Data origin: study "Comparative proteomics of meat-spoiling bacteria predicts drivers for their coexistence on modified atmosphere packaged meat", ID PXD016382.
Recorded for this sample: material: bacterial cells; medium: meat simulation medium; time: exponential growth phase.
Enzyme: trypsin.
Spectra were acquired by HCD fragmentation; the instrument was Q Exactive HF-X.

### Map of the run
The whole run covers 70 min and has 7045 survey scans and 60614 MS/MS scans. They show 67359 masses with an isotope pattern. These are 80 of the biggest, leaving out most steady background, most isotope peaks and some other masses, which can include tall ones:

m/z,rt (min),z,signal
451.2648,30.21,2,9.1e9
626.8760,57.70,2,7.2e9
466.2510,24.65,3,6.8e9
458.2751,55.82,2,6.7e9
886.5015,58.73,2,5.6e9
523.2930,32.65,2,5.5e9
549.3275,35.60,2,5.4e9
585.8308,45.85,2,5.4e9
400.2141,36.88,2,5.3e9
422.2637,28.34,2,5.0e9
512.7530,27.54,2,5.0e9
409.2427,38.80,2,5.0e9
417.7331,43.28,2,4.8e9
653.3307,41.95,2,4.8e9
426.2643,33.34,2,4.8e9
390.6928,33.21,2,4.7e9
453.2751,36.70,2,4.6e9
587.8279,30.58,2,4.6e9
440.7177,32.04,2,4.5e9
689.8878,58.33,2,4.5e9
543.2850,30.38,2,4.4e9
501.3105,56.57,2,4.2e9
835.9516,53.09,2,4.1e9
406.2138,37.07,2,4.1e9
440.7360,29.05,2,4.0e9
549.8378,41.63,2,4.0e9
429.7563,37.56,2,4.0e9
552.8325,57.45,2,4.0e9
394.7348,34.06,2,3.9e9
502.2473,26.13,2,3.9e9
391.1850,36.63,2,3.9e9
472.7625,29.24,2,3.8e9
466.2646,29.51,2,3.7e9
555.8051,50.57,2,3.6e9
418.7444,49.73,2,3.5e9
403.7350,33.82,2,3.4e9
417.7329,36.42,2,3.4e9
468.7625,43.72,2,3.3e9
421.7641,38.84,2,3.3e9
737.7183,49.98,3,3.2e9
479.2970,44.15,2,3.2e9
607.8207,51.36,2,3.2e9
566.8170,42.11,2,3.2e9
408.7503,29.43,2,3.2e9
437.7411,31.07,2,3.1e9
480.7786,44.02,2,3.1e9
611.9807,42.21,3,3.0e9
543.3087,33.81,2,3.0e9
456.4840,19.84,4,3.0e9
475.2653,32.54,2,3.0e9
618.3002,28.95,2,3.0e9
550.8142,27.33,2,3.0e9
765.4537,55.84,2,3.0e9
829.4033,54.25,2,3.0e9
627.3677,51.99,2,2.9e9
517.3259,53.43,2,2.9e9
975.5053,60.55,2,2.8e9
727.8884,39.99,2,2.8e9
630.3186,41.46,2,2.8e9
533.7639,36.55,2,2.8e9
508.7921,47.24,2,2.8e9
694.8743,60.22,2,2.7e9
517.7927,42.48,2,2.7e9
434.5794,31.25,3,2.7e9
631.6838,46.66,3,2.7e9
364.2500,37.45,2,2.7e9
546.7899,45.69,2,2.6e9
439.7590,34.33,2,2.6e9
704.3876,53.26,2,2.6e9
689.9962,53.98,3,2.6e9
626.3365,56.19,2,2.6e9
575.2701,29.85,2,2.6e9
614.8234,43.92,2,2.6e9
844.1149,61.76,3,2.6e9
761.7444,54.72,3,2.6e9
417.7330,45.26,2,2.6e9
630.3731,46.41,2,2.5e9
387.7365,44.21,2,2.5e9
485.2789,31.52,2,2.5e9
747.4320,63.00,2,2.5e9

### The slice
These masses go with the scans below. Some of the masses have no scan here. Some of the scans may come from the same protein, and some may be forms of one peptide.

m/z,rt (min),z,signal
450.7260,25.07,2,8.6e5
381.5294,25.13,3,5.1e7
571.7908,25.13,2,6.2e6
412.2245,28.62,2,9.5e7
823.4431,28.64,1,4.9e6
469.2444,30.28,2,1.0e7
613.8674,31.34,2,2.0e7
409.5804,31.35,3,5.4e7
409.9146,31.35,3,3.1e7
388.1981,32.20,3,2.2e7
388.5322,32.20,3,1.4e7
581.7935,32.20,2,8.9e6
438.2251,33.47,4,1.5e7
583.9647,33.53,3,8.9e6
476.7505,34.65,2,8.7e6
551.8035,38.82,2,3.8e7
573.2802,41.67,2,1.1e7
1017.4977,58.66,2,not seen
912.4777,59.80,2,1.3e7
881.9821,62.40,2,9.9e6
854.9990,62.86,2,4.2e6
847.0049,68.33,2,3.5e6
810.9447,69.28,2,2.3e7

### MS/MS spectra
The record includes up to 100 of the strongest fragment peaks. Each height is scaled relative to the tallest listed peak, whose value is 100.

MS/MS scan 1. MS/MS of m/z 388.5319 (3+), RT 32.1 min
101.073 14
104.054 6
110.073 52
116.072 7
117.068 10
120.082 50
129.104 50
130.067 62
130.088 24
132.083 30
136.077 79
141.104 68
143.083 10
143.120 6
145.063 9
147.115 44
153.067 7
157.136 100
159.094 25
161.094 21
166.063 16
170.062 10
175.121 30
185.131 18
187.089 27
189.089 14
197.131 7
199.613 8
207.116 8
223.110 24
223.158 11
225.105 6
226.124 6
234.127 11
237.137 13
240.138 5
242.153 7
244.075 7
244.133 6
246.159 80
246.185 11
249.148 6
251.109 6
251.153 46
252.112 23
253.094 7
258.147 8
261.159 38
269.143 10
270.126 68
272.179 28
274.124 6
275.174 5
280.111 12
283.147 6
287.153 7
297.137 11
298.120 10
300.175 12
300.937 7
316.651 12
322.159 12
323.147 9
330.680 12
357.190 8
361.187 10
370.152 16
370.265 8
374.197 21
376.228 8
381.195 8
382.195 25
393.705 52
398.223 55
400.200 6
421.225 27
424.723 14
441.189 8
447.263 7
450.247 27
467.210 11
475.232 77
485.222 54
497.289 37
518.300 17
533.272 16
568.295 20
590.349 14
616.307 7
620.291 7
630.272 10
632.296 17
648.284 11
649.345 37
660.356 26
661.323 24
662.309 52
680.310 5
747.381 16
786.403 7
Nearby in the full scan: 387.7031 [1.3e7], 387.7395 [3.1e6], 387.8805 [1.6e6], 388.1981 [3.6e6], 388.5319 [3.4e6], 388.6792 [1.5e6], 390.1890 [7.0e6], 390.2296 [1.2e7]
Explained peaks: a1 at 101.07, immonium H at 110.07, y1-H2O at 129.10, y1-NH3 at 130.09, immonium Y at 136.08, y1 at 147.12, immonium W at 159.09, y3^2+ at 199.61, y2-NH3 at 244.13, y4^2+ at 249.15, y2 at 261.16, a2 at 287.15, b2-H2O at 297.14, b2-NH3 at 298.12, y5^2+ at 330.68, y6^2+ at 374.20, y3-NH3 at 381.20, precursor-H2O^3+ at 382.20, y3 at 398.22, YVH internal at 400.20, y7^2+ at 424.72, b4-H2O at 485.22, y4 at 497.29, b5-H2O at 648.28, y5 at 660.36, y6 at 747.38
Top hit: QWTSYVHNK with an M+1 precursor (near certain)

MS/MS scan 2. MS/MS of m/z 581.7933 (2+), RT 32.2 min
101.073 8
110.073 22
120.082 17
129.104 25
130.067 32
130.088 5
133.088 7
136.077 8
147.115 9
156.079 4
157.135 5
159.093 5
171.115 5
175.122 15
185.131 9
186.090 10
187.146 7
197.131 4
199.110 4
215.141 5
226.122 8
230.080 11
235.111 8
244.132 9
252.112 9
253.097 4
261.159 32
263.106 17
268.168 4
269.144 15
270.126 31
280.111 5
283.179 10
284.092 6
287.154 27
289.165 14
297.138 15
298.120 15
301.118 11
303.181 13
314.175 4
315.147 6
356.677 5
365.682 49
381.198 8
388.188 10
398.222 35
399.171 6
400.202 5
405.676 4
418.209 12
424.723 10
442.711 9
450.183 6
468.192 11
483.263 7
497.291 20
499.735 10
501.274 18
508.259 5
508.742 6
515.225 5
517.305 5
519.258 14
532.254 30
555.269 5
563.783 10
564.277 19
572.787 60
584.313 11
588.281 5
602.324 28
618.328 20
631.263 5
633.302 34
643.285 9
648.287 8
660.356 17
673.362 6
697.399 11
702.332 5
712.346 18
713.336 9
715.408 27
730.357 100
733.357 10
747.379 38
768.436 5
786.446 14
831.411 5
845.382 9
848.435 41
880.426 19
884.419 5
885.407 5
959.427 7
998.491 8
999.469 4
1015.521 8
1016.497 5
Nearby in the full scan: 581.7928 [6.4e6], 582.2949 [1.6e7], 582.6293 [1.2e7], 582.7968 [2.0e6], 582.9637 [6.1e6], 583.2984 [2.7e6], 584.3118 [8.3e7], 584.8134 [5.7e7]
Explained peaks: a1 at 101.07, immonium H at 110.07, y1-H2O at 129.10, y1-NH3 at 130.09, immonium Y at 136.08, y1 at 147.12, immonium W at 159.09, y2-NH3 at 244.13, HN internal at 252.11, y2 at 261.16, a2 at 287.15, b2-H2O at 297.14, b2-NH3 at 298.12, b2 at 315.15, y6-NH3^2+ at 365.68, y3-NH3 at 381.20, y3 at 398.22, b3-NH3 at 399.17, YVH internal at 400.20, y7^2+ at 424.72, b7-H2O^2+ at 442.71, y4 at 497.29, b8-H2O^2+ at 499.74, b8^2+ at 508.74, precursor-H2O^2+ at 572.79, b5-H2O at 648.29, y5 at 660.36, y6-NH3 at 730.36, y6 at 747.38, y7-NH3 at 831.41, y7 at 848.44, b7-H2O at 884.42, b7-NH3 at 885.41, y8-H2O at 1016.50
Top hit: QWTSYVHNK (near certain)
Further peaks fit a co-eluting peptide: SGDKITIANDPTNENR, 3+, precursor 582.29. Ions: y1 at 175.12, y2 at 289.17, b4 at 388.19, y3 at 418.21, b5 at 501.27, y4 at 532.25, b6 at 602.32, y5 at 633.30, b7 at 715.41, b8 at 786.45, y7 at 845.38, y8 at 959.43, b10 at 1015.52

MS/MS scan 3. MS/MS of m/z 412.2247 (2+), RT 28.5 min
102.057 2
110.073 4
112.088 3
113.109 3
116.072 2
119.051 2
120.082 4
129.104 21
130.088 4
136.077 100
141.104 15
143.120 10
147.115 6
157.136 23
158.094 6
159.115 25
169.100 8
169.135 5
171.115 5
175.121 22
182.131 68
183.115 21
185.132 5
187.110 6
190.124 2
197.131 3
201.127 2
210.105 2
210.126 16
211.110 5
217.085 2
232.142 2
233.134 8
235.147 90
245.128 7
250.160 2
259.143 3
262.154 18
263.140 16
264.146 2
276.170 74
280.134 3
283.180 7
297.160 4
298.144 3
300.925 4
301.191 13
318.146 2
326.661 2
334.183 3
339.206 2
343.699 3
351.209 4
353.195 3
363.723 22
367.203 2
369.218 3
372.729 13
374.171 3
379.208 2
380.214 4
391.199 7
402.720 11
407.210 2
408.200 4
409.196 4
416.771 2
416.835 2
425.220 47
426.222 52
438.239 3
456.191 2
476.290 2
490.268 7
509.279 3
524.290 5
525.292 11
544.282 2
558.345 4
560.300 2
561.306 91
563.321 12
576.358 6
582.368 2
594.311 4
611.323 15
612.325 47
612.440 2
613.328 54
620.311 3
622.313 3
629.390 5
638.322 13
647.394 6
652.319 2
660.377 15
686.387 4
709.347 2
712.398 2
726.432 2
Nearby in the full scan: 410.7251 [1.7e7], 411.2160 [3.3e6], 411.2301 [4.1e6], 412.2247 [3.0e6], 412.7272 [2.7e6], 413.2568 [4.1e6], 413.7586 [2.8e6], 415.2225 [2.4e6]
Explained peaks: immonium R-NH3 at 112.09, y1-NH3 at 158.09, y1 at 175.12, a2 at 233.13, y2-NH3 at 245.13, y2 at 262.15, y4 at 476.29, b5-H2O at 544.28, y5 at 563.32
Top hit: M(ox)LSTISR (very likely)

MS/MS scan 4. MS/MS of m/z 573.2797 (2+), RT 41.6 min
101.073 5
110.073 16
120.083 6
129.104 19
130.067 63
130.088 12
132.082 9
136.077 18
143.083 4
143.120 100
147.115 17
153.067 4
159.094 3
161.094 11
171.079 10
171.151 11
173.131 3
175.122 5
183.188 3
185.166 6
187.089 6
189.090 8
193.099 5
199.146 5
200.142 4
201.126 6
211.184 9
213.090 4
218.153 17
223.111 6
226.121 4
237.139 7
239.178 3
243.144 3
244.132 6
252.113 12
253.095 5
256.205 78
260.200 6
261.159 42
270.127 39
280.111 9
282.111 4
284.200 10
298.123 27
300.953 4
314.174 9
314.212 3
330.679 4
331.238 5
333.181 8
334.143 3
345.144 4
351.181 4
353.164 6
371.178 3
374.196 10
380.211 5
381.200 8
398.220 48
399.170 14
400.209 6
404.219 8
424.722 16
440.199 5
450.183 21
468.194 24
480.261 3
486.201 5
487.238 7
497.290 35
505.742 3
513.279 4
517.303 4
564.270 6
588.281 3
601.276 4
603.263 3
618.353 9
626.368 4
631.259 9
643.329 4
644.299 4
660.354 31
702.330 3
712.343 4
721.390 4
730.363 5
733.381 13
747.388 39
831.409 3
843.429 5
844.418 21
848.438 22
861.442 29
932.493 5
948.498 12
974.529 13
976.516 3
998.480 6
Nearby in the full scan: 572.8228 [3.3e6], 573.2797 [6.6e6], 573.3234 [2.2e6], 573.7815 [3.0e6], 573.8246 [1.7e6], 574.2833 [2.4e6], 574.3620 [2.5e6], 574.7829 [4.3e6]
Compared with scan 2, this peptide measures about 17.03 Da lighter. The peaks in common include scan 2's y1, y2, y3, y4, y5, y6, y7 and y7^2+. Shifted by that mass: that scan's b2 to 298.12.
Explained peaks: immonium Q at 101.07, immonium H at 110.07, y1-H2O at 129.10, y1-NH3 at 130.09, immonium Y at 136.08, y1 at 147.12, immonium W at 159.09, y2-NH3 at 244.13, y2 at 261.16, a2 at 270.13, b2-H2O at 280.11, b2 at 298.12, y5^2+ at 330.68, VHN internal at 351.18, a3 at 371.18, y6^2+ at 374.20, y3-H2O at 380.21, y3 at 398.22, b3 at 399.17, y7^2+ at 424.72, b4-H2O at 468.19, y4-NH3 at 480.26, b4 at 486.20, SYVH internal at 487.24, y4 at 497.29, precursor-H2O^2+ at 564.27, b5-H2O at 631.26, y5-NH3 at 643.33, y5 at 660.35, y6-NH3 at 730.36, y6 at 747.39, y7-NH3 at 831.41, y7 at 848.44
Top hit: (pyro)-QWTSYVHNK (near certain)

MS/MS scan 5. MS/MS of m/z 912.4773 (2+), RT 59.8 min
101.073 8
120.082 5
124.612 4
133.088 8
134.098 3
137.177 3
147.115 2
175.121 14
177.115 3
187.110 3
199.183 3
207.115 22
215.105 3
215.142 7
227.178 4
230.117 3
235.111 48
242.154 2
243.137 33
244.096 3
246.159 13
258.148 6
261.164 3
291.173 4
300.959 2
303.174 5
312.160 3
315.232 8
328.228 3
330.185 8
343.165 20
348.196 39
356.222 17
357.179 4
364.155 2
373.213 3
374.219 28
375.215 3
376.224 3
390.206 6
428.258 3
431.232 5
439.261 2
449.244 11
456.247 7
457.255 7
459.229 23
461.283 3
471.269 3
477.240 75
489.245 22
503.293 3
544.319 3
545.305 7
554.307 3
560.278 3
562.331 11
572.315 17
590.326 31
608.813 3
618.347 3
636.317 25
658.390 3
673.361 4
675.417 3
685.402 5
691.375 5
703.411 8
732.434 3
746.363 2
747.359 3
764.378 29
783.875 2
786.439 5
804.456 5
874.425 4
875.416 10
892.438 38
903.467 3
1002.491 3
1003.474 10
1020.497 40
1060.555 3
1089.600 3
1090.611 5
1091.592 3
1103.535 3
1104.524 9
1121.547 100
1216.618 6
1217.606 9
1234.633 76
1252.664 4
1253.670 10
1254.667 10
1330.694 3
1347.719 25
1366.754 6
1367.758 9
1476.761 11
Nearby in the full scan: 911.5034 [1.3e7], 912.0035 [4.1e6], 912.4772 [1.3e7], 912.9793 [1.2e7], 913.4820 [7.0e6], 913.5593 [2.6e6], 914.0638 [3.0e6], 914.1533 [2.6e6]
Explained peaks: immonium Q at 101.07, immonium F at 120.08, y1 at 175.12, IL-CO internal at 199.18, a2 at 207.12, LT internal at 215.14, IL internal at 227.18, TQ internal at 230.12, b2 at 235.11, LE internal at 243.14, DQ internal at 244.10, y2 at 246.16, FL internal at 261.16, ILT internal at 328.23, b3-H2O at 330.19, b3 at 348.20, LEI internal at 356.22, y3 at 374.22, FLE internal at 390.21, a4 at 449.24, b4-H2O at 459.23, b4 at 477.24, y4 at 489.25, FLEI internal at 503.29, a5 at 562.33, b5-H2O at 572.32, b5 at 590.33, y10-H2O^2+ at 608.81, y5 at 636.32, a6 at 675.42, b6-H2O at 685.40, b6 at 703.41, y6-H2O at 746.36, y6 at 764.38, b7 at 804.46, y7-H2O at 874.43, y7-NH3 at 875.42, y7 at 892.44, precursor-H2O^2+ at 903.47, y8-H2O at 1002.49, y8-NH3 at 1003.47, y8 at 1020.50, y9-H2O at 1103.54, y9-NH3 at 1104.52, y9 at 1121.55, y10-H2O at 1216.62, y10-NH3 at 1217.61, y10 at 1234.63, y11-NH3 at 1330.69, y11 at 1347.72, y12 at 1476.76
Top hit: SFLEILTQQQFDQAR (near certain)

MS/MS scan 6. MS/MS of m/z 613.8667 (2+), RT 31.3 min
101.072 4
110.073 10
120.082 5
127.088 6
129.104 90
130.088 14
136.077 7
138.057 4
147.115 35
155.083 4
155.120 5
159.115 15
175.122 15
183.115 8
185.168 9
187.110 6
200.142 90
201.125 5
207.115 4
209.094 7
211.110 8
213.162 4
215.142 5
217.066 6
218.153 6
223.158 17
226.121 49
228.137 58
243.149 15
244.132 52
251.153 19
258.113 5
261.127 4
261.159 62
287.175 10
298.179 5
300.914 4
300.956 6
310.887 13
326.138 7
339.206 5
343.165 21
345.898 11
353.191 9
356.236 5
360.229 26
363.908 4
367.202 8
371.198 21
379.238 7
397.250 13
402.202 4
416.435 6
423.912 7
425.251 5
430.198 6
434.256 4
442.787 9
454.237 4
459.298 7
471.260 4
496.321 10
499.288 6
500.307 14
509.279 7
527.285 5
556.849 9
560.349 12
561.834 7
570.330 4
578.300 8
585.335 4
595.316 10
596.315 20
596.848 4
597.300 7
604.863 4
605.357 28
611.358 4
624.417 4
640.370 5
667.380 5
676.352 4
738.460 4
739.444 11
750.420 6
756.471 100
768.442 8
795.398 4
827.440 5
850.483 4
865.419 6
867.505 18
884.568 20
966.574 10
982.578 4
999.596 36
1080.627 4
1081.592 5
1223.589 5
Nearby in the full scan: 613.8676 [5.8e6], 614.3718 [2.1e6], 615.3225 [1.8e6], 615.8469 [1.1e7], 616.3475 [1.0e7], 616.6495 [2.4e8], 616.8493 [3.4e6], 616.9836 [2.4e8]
Explained peaks: y1-H2O at 129.10, y1-NH3 at 130.09, y1 at 147.12, VT-H2O internal at 183.12, a2 at 200.14, VT internal at 201.13, b2-NH3 at 211.11, b2 at 228.14, y2-H2O at 243.15, y2-NH3 at 244.13, y2 at 261.16, PVT internal at 298.18, b3-NH3 at 326.14, b3 at 343.17, y3 at 360.23, PVTV internal at 397.25, b8-H2O^2+ at 425.25, b8^2+ at 434.26, y8^2+ at 442.79, b4-NH3 at 454.24, y4 at 459.30, b4 at 471.26, PVTVV internal at 496.32, y9^2+ at 500.31, y10^2+ at 556.85, y5 at 560.35, precursor-H2O^2+ at 604.86, precursor-NH3^2+ at 605.36, b6 at 667.38, y7-H2O at 738.46, y7-NH3 at 739.44, b7-H2O at 750.42, y7 at 756.47, b7 at 768.44, b8-NH3 at 850.48, b8 at 867.51, y8 at 884.57, b9 at 966.57, y9-NH3 at 982.58, y9 at 999.60, b10 at 1080.63
Top hit: NLDKPVTVVNK (near certain)

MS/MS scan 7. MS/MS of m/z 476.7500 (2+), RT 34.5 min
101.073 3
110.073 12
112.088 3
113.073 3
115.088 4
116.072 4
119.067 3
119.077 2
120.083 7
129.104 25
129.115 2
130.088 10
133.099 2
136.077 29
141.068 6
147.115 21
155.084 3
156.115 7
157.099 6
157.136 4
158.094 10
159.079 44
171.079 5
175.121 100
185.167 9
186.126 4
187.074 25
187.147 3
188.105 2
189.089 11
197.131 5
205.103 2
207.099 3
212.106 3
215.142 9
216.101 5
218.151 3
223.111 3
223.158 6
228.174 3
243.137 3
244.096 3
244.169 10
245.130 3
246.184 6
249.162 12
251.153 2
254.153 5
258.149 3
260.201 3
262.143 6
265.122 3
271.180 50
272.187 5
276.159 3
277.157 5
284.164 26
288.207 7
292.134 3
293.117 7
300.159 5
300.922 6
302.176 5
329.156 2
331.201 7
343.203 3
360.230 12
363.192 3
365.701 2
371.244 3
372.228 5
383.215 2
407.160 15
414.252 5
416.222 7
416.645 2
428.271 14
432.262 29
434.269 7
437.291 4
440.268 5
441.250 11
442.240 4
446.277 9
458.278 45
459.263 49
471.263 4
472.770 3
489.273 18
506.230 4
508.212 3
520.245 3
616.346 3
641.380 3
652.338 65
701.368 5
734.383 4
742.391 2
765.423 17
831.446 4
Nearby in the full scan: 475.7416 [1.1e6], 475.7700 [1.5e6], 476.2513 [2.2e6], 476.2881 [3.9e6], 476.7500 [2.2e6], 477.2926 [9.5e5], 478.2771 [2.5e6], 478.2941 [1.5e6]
Explained peaks: y1-H2O at 129.10, y1-NH3 at 130.09, immonium Y at 136.08, y1 at 147.12, a2 at 159.08, b2 at 187.07, y2-H2O at 228.17, y2 at 246.18, b3 at 300.16, y3-NH3 at 343.20, y3 at 360.23, y6^2+ at 383.22, YEN internal at 407.16, y4-H2O at 471.26, y4 at 489.27, YENV internal at 506.23, IYEN internal at 520.25, y5 at 652.34, y6 at 765.42
Top hit: DAIYENVK with an M+1 precursor (near certain)

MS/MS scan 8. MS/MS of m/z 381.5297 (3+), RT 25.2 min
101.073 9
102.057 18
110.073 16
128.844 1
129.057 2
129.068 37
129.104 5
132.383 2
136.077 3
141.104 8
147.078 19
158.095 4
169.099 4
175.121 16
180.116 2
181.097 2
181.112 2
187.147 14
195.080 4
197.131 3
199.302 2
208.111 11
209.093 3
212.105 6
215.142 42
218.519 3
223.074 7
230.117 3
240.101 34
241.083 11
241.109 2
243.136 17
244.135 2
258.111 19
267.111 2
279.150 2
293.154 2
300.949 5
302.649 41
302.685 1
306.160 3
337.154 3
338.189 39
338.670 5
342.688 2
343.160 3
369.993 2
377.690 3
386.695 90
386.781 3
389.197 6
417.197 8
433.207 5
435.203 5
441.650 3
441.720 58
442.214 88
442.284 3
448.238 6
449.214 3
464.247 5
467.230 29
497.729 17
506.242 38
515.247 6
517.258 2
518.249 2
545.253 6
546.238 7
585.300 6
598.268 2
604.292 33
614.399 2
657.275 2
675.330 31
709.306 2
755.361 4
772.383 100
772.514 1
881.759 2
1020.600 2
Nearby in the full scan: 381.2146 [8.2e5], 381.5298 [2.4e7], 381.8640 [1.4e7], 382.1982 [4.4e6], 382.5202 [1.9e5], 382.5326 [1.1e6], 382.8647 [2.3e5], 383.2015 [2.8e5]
Explained peaks: immonium Q at 101.07, immonium E at 102.06, immonium H at 110.07, immonium Y at 136.08, PA-CO internal at 141.10, y1-NH3 at 158.10, PA internal at 169.10, y1 at 175.12, a2 at 215.14, EQ-CO internal at 230.12, EQ-H2O internal at 240.10, b2 at 243.14, EQ internal at 258.11, HE internal at 267.11, y4^2+ at 302.65, PAH internal at 306.16, y2 at 338.19, y6-H2O^2+ at 377.69, y6^2+ at 386.70, PAHE internal at 435.20, y7-H2O^2+ at 441.72, y7-NH3^2+ at 442.21, y3 at 467.23, y8-H2O^2+ at 506.24, y8^2+ at 515.25, PAHEY internal at 598.27, y4 at 604.29, y5 at 675.33, y6-NH3 at 755.36, y6 at 772.38
Top hit: IEQPAHEYR (near certain)

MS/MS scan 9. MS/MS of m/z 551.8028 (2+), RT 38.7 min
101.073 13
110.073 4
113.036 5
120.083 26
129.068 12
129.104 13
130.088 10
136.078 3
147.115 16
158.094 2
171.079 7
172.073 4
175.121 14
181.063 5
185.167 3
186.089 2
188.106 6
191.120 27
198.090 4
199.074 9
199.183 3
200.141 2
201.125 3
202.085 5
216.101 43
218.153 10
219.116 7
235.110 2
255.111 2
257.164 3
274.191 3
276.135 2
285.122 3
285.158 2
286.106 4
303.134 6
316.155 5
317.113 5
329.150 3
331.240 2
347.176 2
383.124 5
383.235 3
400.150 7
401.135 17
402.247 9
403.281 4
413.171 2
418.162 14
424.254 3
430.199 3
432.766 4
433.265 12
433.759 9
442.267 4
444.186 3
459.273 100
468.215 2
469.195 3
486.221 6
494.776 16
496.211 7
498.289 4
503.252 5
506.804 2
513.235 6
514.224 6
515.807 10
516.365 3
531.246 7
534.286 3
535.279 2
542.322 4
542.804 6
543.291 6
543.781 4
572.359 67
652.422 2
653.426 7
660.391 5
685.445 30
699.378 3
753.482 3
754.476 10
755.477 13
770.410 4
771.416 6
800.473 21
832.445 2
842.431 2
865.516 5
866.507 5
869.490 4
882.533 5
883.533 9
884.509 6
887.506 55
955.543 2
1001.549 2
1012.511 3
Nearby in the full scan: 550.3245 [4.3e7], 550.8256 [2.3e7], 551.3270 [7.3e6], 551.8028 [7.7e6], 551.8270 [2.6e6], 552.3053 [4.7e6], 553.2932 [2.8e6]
Explained peaks: GA-CO internal at 101.07, GA internal at 129.07, y1-NH3 at 158.09, y1 at 175.12, GGA internal at 186.09, a2 at 188.11, b2-H2O at 198.09, b2-NH3 at 199.07, NS internal at 202.09, b2 at 216.10, y2-NH3 at 257.16, y2 at 274.19, b3-H2O at 285.12, GGAV internal at 285.16, b3-NH3 at 286.11, b3 at 303.13, SDL internal at 316.16, NSD internal at 317.11, b4-H2O at 400.15, b4-NH3 at 401.14, y4 at 402.25, b4 at 418.16, NSDL internal at 430.20, y5 at 459.27, a5 at 503.25, b5-H2O at 513.24, b5-NH3 at 514.22, b5 at 531.25, precursor-NH3^2+ at 543.29, y6 at 572.36, y7 at 685.45, y8 at 800.47, y9-H2O at 869.49, y9 at 887.51, y10 at 1001.55
Top hit: TNSDLIGGAVR (near certain)
Further peaks fit a co-eluting peptide: DRGDWVISR, 2+, precursor 552.29. Ions: b4 at 444.19, y5 at 660.39, y7 at 832.45, b7 at 842.43

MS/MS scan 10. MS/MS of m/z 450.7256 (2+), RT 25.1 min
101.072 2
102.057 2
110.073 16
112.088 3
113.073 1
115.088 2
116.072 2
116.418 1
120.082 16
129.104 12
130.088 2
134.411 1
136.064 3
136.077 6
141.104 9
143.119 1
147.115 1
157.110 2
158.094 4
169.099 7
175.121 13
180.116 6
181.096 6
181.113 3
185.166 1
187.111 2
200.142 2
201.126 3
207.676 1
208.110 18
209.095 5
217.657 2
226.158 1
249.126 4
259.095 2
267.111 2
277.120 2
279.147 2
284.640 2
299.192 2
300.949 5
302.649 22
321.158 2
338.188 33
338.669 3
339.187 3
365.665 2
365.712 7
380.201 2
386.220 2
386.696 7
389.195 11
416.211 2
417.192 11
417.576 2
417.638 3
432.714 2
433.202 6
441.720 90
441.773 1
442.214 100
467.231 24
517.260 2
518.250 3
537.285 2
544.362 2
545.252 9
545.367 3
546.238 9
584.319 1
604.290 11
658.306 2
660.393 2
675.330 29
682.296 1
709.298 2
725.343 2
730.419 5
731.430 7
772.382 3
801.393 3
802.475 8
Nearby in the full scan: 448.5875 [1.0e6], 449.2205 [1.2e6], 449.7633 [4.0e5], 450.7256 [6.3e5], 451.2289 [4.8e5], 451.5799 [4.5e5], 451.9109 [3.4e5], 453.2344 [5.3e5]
Compared with scan 8, the neutral mass is about 242.13 Da lighter. Recurring here: scan 8's y1, y2, y3, y4, y4^2+, y5, y6 and y6^2+.
Explained peaks: a1 at 101.07, immonium E at 102.06, immonium H at 110.07, immonium R-NH3 at 112.09, immonium Y at 136.08, PA-CO internal at 141.10, y1-H2O at 157.11, y1-NH3 at 158.09, PA internal at 169.10, y1 at 175.12, b2-H2O at 208.11, b2-NH3 at 209.10, HE internal at 267.11, b3-H2O at 279.15, y4^2+ at 302.65, y2-NH3 at 321.16, y2 at 338.19, y6^2+ at 386.70, b4-H2O at 416.21, b4-NH3 at 417.19, precursor-H2O^2+ at 441.72, precursor-NH3^2+ at 442.21, y3 at 467.23, b5-H2O at 545.25, b5-NH3 at 546.24, y4 at 604.29, y5-NH3 at 658.31, y5 at 675.33, b6-NH3 at 709.30, y6 at 772.38
Top hit: QPAHEYR (near certain)

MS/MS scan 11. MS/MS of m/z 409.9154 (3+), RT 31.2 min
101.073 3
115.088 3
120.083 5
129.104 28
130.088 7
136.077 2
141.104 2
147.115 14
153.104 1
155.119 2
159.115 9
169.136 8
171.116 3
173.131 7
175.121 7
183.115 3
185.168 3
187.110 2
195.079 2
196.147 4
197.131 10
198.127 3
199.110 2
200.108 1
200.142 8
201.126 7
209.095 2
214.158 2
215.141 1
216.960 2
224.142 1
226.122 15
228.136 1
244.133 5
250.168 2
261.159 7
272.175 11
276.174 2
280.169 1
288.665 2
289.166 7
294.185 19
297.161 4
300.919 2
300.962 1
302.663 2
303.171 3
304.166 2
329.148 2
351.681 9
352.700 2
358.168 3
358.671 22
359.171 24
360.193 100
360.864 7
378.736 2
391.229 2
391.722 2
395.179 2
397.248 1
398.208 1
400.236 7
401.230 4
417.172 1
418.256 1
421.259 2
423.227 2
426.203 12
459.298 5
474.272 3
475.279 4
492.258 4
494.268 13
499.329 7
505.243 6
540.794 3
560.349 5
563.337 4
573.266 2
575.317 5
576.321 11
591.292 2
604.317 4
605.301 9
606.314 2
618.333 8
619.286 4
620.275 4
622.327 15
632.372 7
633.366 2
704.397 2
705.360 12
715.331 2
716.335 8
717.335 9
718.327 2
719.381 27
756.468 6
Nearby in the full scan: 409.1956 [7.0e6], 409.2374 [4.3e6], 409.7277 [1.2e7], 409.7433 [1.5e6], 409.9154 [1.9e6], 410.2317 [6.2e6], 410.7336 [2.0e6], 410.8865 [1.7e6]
Explained peaks: y1-H2O at 129.10, y1-NH3 at 130.09, y1 at 147.12, a2 at 200.14, b2 at 228.14, y2-NH3 at 244.13, y2 at 261.16, y7^2+ at 378.74, y4 at 459.30, b9-NH3^2+ at 475.28, y5 at 560.35, y7 at 756.47
Top hit: NLDKPVTVVNK with an M+1 precursor (very likely)

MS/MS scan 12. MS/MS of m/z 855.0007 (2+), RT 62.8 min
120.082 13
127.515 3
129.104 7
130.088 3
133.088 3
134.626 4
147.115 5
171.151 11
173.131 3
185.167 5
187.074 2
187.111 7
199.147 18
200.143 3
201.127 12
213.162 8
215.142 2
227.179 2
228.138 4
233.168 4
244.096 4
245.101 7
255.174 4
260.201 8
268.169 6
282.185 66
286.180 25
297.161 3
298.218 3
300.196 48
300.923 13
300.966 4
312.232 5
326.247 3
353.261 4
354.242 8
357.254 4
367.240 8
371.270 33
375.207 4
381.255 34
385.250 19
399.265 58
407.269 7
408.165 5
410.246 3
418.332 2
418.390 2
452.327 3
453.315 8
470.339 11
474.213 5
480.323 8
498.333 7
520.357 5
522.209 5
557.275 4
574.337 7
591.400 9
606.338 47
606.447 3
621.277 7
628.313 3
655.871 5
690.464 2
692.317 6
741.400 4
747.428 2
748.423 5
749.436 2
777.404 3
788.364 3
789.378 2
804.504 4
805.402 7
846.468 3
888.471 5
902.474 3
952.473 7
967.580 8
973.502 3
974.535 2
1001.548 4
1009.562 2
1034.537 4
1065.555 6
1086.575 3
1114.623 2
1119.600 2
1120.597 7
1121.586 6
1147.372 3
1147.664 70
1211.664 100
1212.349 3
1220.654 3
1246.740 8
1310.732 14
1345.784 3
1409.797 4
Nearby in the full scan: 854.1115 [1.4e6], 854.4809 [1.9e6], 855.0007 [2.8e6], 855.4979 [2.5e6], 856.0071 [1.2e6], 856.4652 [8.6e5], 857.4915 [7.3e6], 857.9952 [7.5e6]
Explained peaks: immonium F at 120.08, y1-H2O at 129.10, y1-NH3 at 130.09, y1 at 147.12, VV-CO internal at 171.15, a2 at 173.13, SV internal at 187.11, VV internal at 199.15, b2 at 201.13, PM(ox) internal at 245.10, y2 at 260.20, SVV-H2O internal at 268.17, b3-H2O at 282.19, SVV internal at 286.18, VVV internal at 298.22, b3 at 300.20, a4 at 371.27, b4-H2O at 381.26, SVVV internal at 385.25, b4 at 399.27, y3 at 407.27, PM(ox)Y internal at 408.17, a5 at 470.34, b5-H2O at 480.32, b5 at 498.33, y4 at 520.36, PM(ox)YN internal at 522.21, y10-CH4SO^2+ at 574.34, y5 at 591.40, y10^2+ at 606.34, PM(ox)YNV internal at 621.28, y11^2+ at 655.87, y6 at 690.46, PM(ox)YNVA internal at 692.32, y7 at 804.50, y8 at 967.58, y9 at 1114.62, y10-CH4SO at 1147.66, y10 at 1211.66, y11-CH4SO at 1246.74, y11 at 1310.73, y12 at 1409.80
Top hit: LSVVVPM(ox)YNVALFLK (near certain)

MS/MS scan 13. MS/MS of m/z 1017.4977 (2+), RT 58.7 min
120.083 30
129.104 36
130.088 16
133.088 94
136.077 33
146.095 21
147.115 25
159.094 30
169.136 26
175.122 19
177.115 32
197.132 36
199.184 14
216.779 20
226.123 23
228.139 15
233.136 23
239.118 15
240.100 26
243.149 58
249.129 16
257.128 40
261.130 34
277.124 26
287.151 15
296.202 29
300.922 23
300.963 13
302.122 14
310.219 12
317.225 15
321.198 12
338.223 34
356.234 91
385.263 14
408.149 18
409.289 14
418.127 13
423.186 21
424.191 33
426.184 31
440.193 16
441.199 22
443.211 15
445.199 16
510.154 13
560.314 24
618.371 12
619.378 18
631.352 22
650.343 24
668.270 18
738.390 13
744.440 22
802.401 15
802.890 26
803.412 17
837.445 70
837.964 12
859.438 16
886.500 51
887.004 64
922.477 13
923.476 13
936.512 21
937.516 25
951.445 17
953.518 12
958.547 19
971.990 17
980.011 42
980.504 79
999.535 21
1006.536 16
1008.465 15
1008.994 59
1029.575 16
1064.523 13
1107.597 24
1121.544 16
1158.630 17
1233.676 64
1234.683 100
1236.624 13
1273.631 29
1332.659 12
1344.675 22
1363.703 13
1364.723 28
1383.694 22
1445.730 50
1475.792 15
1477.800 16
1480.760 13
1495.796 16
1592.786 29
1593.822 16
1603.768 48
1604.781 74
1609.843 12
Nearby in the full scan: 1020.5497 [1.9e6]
Explained peaks: immonium Y at 136.08, y1 at 175.12, b2-CH4SO at 197.13, a2 at 233.14, b2 at 261.13, b3 at 424.19, y10-NH3^2+ at 560.31, b5 at 668.27, y7 at 837.45, y8 at 936.51, y8 isotope at 937.52, y11 at 1233.68, y11 isotope at 1234.68, y12 at 1364.72
Top hit: M(ox)LYEDMPTVVPMYSLAR with an M+2 precursor (likely)

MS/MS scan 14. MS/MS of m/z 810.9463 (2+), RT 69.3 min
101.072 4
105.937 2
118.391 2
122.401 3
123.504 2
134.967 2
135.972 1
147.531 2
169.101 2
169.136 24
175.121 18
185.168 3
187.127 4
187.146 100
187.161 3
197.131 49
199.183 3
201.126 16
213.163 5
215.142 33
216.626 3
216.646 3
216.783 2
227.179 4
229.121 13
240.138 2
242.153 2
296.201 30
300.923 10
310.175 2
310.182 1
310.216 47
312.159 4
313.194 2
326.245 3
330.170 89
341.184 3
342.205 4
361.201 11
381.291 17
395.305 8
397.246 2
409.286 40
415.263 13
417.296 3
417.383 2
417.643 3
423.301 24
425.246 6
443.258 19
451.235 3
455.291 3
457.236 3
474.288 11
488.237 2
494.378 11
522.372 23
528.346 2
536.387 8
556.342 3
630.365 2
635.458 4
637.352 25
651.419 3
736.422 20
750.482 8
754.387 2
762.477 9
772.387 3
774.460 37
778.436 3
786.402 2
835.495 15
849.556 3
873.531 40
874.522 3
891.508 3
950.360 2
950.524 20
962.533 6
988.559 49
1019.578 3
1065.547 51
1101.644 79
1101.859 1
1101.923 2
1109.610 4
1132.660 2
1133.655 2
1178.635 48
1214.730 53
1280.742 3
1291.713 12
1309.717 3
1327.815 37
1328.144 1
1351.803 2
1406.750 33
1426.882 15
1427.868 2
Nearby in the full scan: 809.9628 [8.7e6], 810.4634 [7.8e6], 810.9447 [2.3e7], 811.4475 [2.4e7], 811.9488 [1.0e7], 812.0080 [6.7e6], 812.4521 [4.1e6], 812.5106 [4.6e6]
Explained peaks: y1 at 175.12, a2 at 187.15, b2-H2O at 197.13, IL-CO internal at 199.18, ID-CO internal at 201.13, b2 at 215.14, IL internal at 227.18, ID internal at 229.12, b3-H2O at 312.16, b3 at 330.17, IDI internal at 342.21, y2 at 361.20, a4 at 415.26, b4-H2O at 425.25, b4 at 443.26, IDIL internal at 455.29, DILD internal at 457.24, y3 at 474.29, a5 at 528.35, b5 at 556.34, y4 at 637.35, y5 at 736.42, b7 at 786.40, y6 at 835.50, y7 at 950.52, y8 at 1065.55, y9 at 1178.64, y10 at 1291.71, y11 at 1406.75
Top hit: TIDILDDVVYLWR (near certain)

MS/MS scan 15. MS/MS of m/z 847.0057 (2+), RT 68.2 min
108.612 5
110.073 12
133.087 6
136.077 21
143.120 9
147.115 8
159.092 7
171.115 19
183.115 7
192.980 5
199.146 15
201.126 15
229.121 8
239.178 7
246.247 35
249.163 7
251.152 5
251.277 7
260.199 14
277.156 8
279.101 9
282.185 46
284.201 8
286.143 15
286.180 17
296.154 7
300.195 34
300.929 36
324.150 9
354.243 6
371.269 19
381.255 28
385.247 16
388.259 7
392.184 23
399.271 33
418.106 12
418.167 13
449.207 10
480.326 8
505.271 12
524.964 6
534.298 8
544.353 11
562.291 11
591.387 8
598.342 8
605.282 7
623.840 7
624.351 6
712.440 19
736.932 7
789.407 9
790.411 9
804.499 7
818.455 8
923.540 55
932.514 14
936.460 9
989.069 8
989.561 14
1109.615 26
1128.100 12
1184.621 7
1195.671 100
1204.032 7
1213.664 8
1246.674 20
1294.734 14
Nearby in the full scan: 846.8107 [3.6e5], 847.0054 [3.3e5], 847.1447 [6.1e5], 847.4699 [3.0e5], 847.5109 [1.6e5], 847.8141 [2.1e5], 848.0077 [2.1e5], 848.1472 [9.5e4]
Relative to scan 12, the neutral mass is about 15.99 Da lighter. Shared peaks include that scan's b2, b3, y1, y2, y5 and y7. Shifted by that mass, divided by the ion's charge: scan 12's y10 to 1195.67, y10^2+ to 598.34, y11 to 1294.73.
Explained peaks: immonium Y at 136.08, y1 at 147.12, b2-H2O at 183.12, b2 at 201.13, y2 at 260.20, b3-H2O at 282.19, SVV internal at 286.18, b3 at 300.20, b4-H2O at 381.26, SVVV internal at 385.25, b5-H2O at 480.33, y5 at 591.39, y10^2+ at 598.34, PMYNV internal at 605.28, y7 at 804.50, y10 at 1195.67, y11 at 1294.73
Top hit: LSVVVPMYNVALFLK (near certain)
Further peaks fit a co-eluting peptide: LGLDYLDLYLIHWPNPAGVQIK, 3+, precursor 846.81. Ions: b2 at 171.12, b3 at 284.20, y3 at 388.26, y5 at 544.35, b5 at 562.29, y7 at 712.44, b7 at 790.41, y9 at 923.54, y10 at 1109.62, y11 at 1246.67

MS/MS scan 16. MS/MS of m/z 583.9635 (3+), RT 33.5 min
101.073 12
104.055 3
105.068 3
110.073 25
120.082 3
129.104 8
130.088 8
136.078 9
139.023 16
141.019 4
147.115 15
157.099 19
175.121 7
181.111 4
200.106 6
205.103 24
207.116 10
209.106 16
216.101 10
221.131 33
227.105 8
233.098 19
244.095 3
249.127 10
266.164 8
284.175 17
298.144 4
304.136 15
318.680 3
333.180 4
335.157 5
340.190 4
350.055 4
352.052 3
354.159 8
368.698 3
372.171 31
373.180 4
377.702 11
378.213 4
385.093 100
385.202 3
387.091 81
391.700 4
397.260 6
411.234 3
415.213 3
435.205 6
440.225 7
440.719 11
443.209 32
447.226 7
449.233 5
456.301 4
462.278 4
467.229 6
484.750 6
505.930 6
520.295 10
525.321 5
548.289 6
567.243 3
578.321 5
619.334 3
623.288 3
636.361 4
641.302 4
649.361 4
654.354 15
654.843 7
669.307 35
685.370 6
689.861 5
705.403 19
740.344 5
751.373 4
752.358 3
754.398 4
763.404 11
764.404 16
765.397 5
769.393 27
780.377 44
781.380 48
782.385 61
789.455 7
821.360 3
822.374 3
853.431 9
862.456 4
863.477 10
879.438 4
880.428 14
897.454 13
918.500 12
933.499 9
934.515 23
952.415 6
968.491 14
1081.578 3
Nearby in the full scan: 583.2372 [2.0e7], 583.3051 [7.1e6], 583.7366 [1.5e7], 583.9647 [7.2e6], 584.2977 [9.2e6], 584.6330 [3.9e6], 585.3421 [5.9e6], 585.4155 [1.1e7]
Explained peaks: immonium Q at 101.07, immonium H at 110.07, y1-H2O at 129.10, y1-NH3 at 130.09, immonium Y at 136.08, y1 at 147.12, a2 at 207.12, y2-H2O at 266.16, y2 at 284.18, APE internal at 298.14, y5-H2O^2+ at 318.68, b6^2+ at 335.16, PEI internal at 340.19, b3-H2O at 354.16, b3 at 372.17, y6^2+ at 385.20, b7^2+ at 391.70, y3 at 397.26, a4 at 415.21, HAPE internal at 435.21, y7-H2O^2+ at 440.23, y7-NH3^2+ at 440.72, b4 at 443.21, y7^2+ at 449.23, y8^2+ at 484.75, y13^3+ at 505.93, y4 at 525.32, b6 at 669.31, y12^2+ at 689.86, a7 at 754.40, y6 at 769.39, b7 at 782.39, b8 at 853.43, y7-H2O at 879.44, y7-NH3 at 880.43, y7 at 897.45, y8 at 968.49, y9 at 1081.58
Top hit: AYHAPEIAQDEQLHK (near certain)

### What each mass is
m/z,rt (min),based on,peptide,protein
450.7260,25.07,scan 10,QPAHEYR,a variant or close relative of CDP-glycerol:poly(Glycerophosphate) glycerophosphotransferase (A0ABM9V7V1)
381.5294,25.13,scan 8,IEQPAHEYR,a variant or close relative of CDP-glycerol:poly(Glycerophosphate) glycerophosphotransferase (A0ABM9V7V1)
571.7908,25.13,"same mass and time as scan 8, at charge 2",IEQPAHEYR,a variant or close relative of CDP-glycerol:poly(Glycerophosphate) glycerophosphotransferase (A0ABM9V7V1)
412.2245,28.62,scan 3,M(ox)LSTISR,CDP-glycerol:poly(Glycerophosphate) glycerophosphotransferase (A0ABM9V7V1)
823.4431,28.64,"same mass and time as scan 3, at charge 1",M(ox)LSTISR,CDP-glycerol:poly(Glycerophosphate) glycerophosphotransferase (A0ABM9V7V1)
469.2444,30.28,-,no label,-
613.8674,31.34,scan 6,NLDKPVTVVNK,CDP-glycerol:poly(Glycerophosphate) glycerophosphotransferase (A0ABM9V7V1)
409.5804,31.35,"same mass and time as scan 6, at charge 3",NLDKPVTVVNK,CDP-glycerol:poly(Glycerophosphate) glycerophosphotransferase (A0ABM9V7V1)
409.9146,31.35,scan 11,NLDKPVTVVNK with an M+1 precursor,CDP-glycerol:poly(Glycerophosphate) glycerophosphotransferase (A0ABM9V7V1)
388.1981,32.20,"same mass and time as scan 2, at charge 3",QWTSYVHNK,CDP-glycerol:poly(Glycerophosphate) glycerophosphotransferase (A0ABM9V7V1)
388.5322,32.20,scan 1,QWTSYVHNK with an M+1 precursor,CDP-glycerol:poly(Glycerophosphate) glycerophosphotransferase (A0ABM9V7V1)
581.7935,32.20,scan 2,QWTSYVHNK,CDP-glycerol:poly(Glycerophosphate) glycerophosphotransferase (A0ABM9V7V1)
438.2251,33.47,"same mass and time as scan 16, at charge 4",AYHAPEIAQDEQLHK,CDP-glycerol:poly(Glycerophosphate) glycerophosphotransferase (A0ABM9V7V1)
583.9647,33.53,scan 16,AYHAPEIAQDEQLHK,CDP-glycerol:poly(Glycerophosphate) glycerophosphotransferase (A0ABM9V7V1)
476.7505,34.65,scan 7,DAIYENVK with an M+1 precursor,CDP-glycerol:poly(Glycerophosphate) glycerophosphotransferase (A0ABM9V7V1)
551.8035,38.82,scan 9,TNSDLIGGAVR,CDP-glycerol:poly(Glycerophosphate) glycerophosphotransferase (A0ABM9V7V1)
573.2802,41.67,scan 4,(pyro)-QWTSYVHNK,CDP-glycerol:poly(Glycerophosphate) glycerophosphotransferase (A0ABM9V7V1)
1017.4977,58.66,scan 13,M(ox)LYEDMPTVVPMYSLAR with an M+2 precursor (uncertain),"CDP-glycerol:poly(Glycerophosphate) glycerophosphotransferase (A0ABM9V7V1), if the peptide is right"
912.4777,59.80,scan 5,SFLEILTQQQFDQAR,CDP-glycerol:poly(Glycerophosphate) glycerophosphotransferase (A0ABM9V7V1)
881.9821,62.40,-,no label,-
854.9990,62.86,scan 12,LSVVVPM(ox)YNVALFLK,CDP-glycerol:poly(Glycerophosphate) glycerophosphotransferase (A0ABM9V7V1)
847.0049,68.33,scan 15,LSVVVPMYNVALFLK,CDP-glycerol:poly(Glycerophosphate) glycerophosphotransferase (A0ABM9V7V1)
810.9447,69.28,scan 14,TIDILDDVVYLWR,CDP-glycerol:poly(Glycerophosphate) glycerophosphotransferase (A0ABM9V7V1)

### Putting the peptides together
- Scans 1, 2, 3, 4, 5, 6, 7, 8, 9, 10, 11, 12, 14, 15 and 16: 11 peptides of CDP-glycerol:poly(Glycerophosphate) glycerophosphotransferase (C122C_1347, A0ABM9V7V1) or of its close relatives. Scan 13 may belong here too.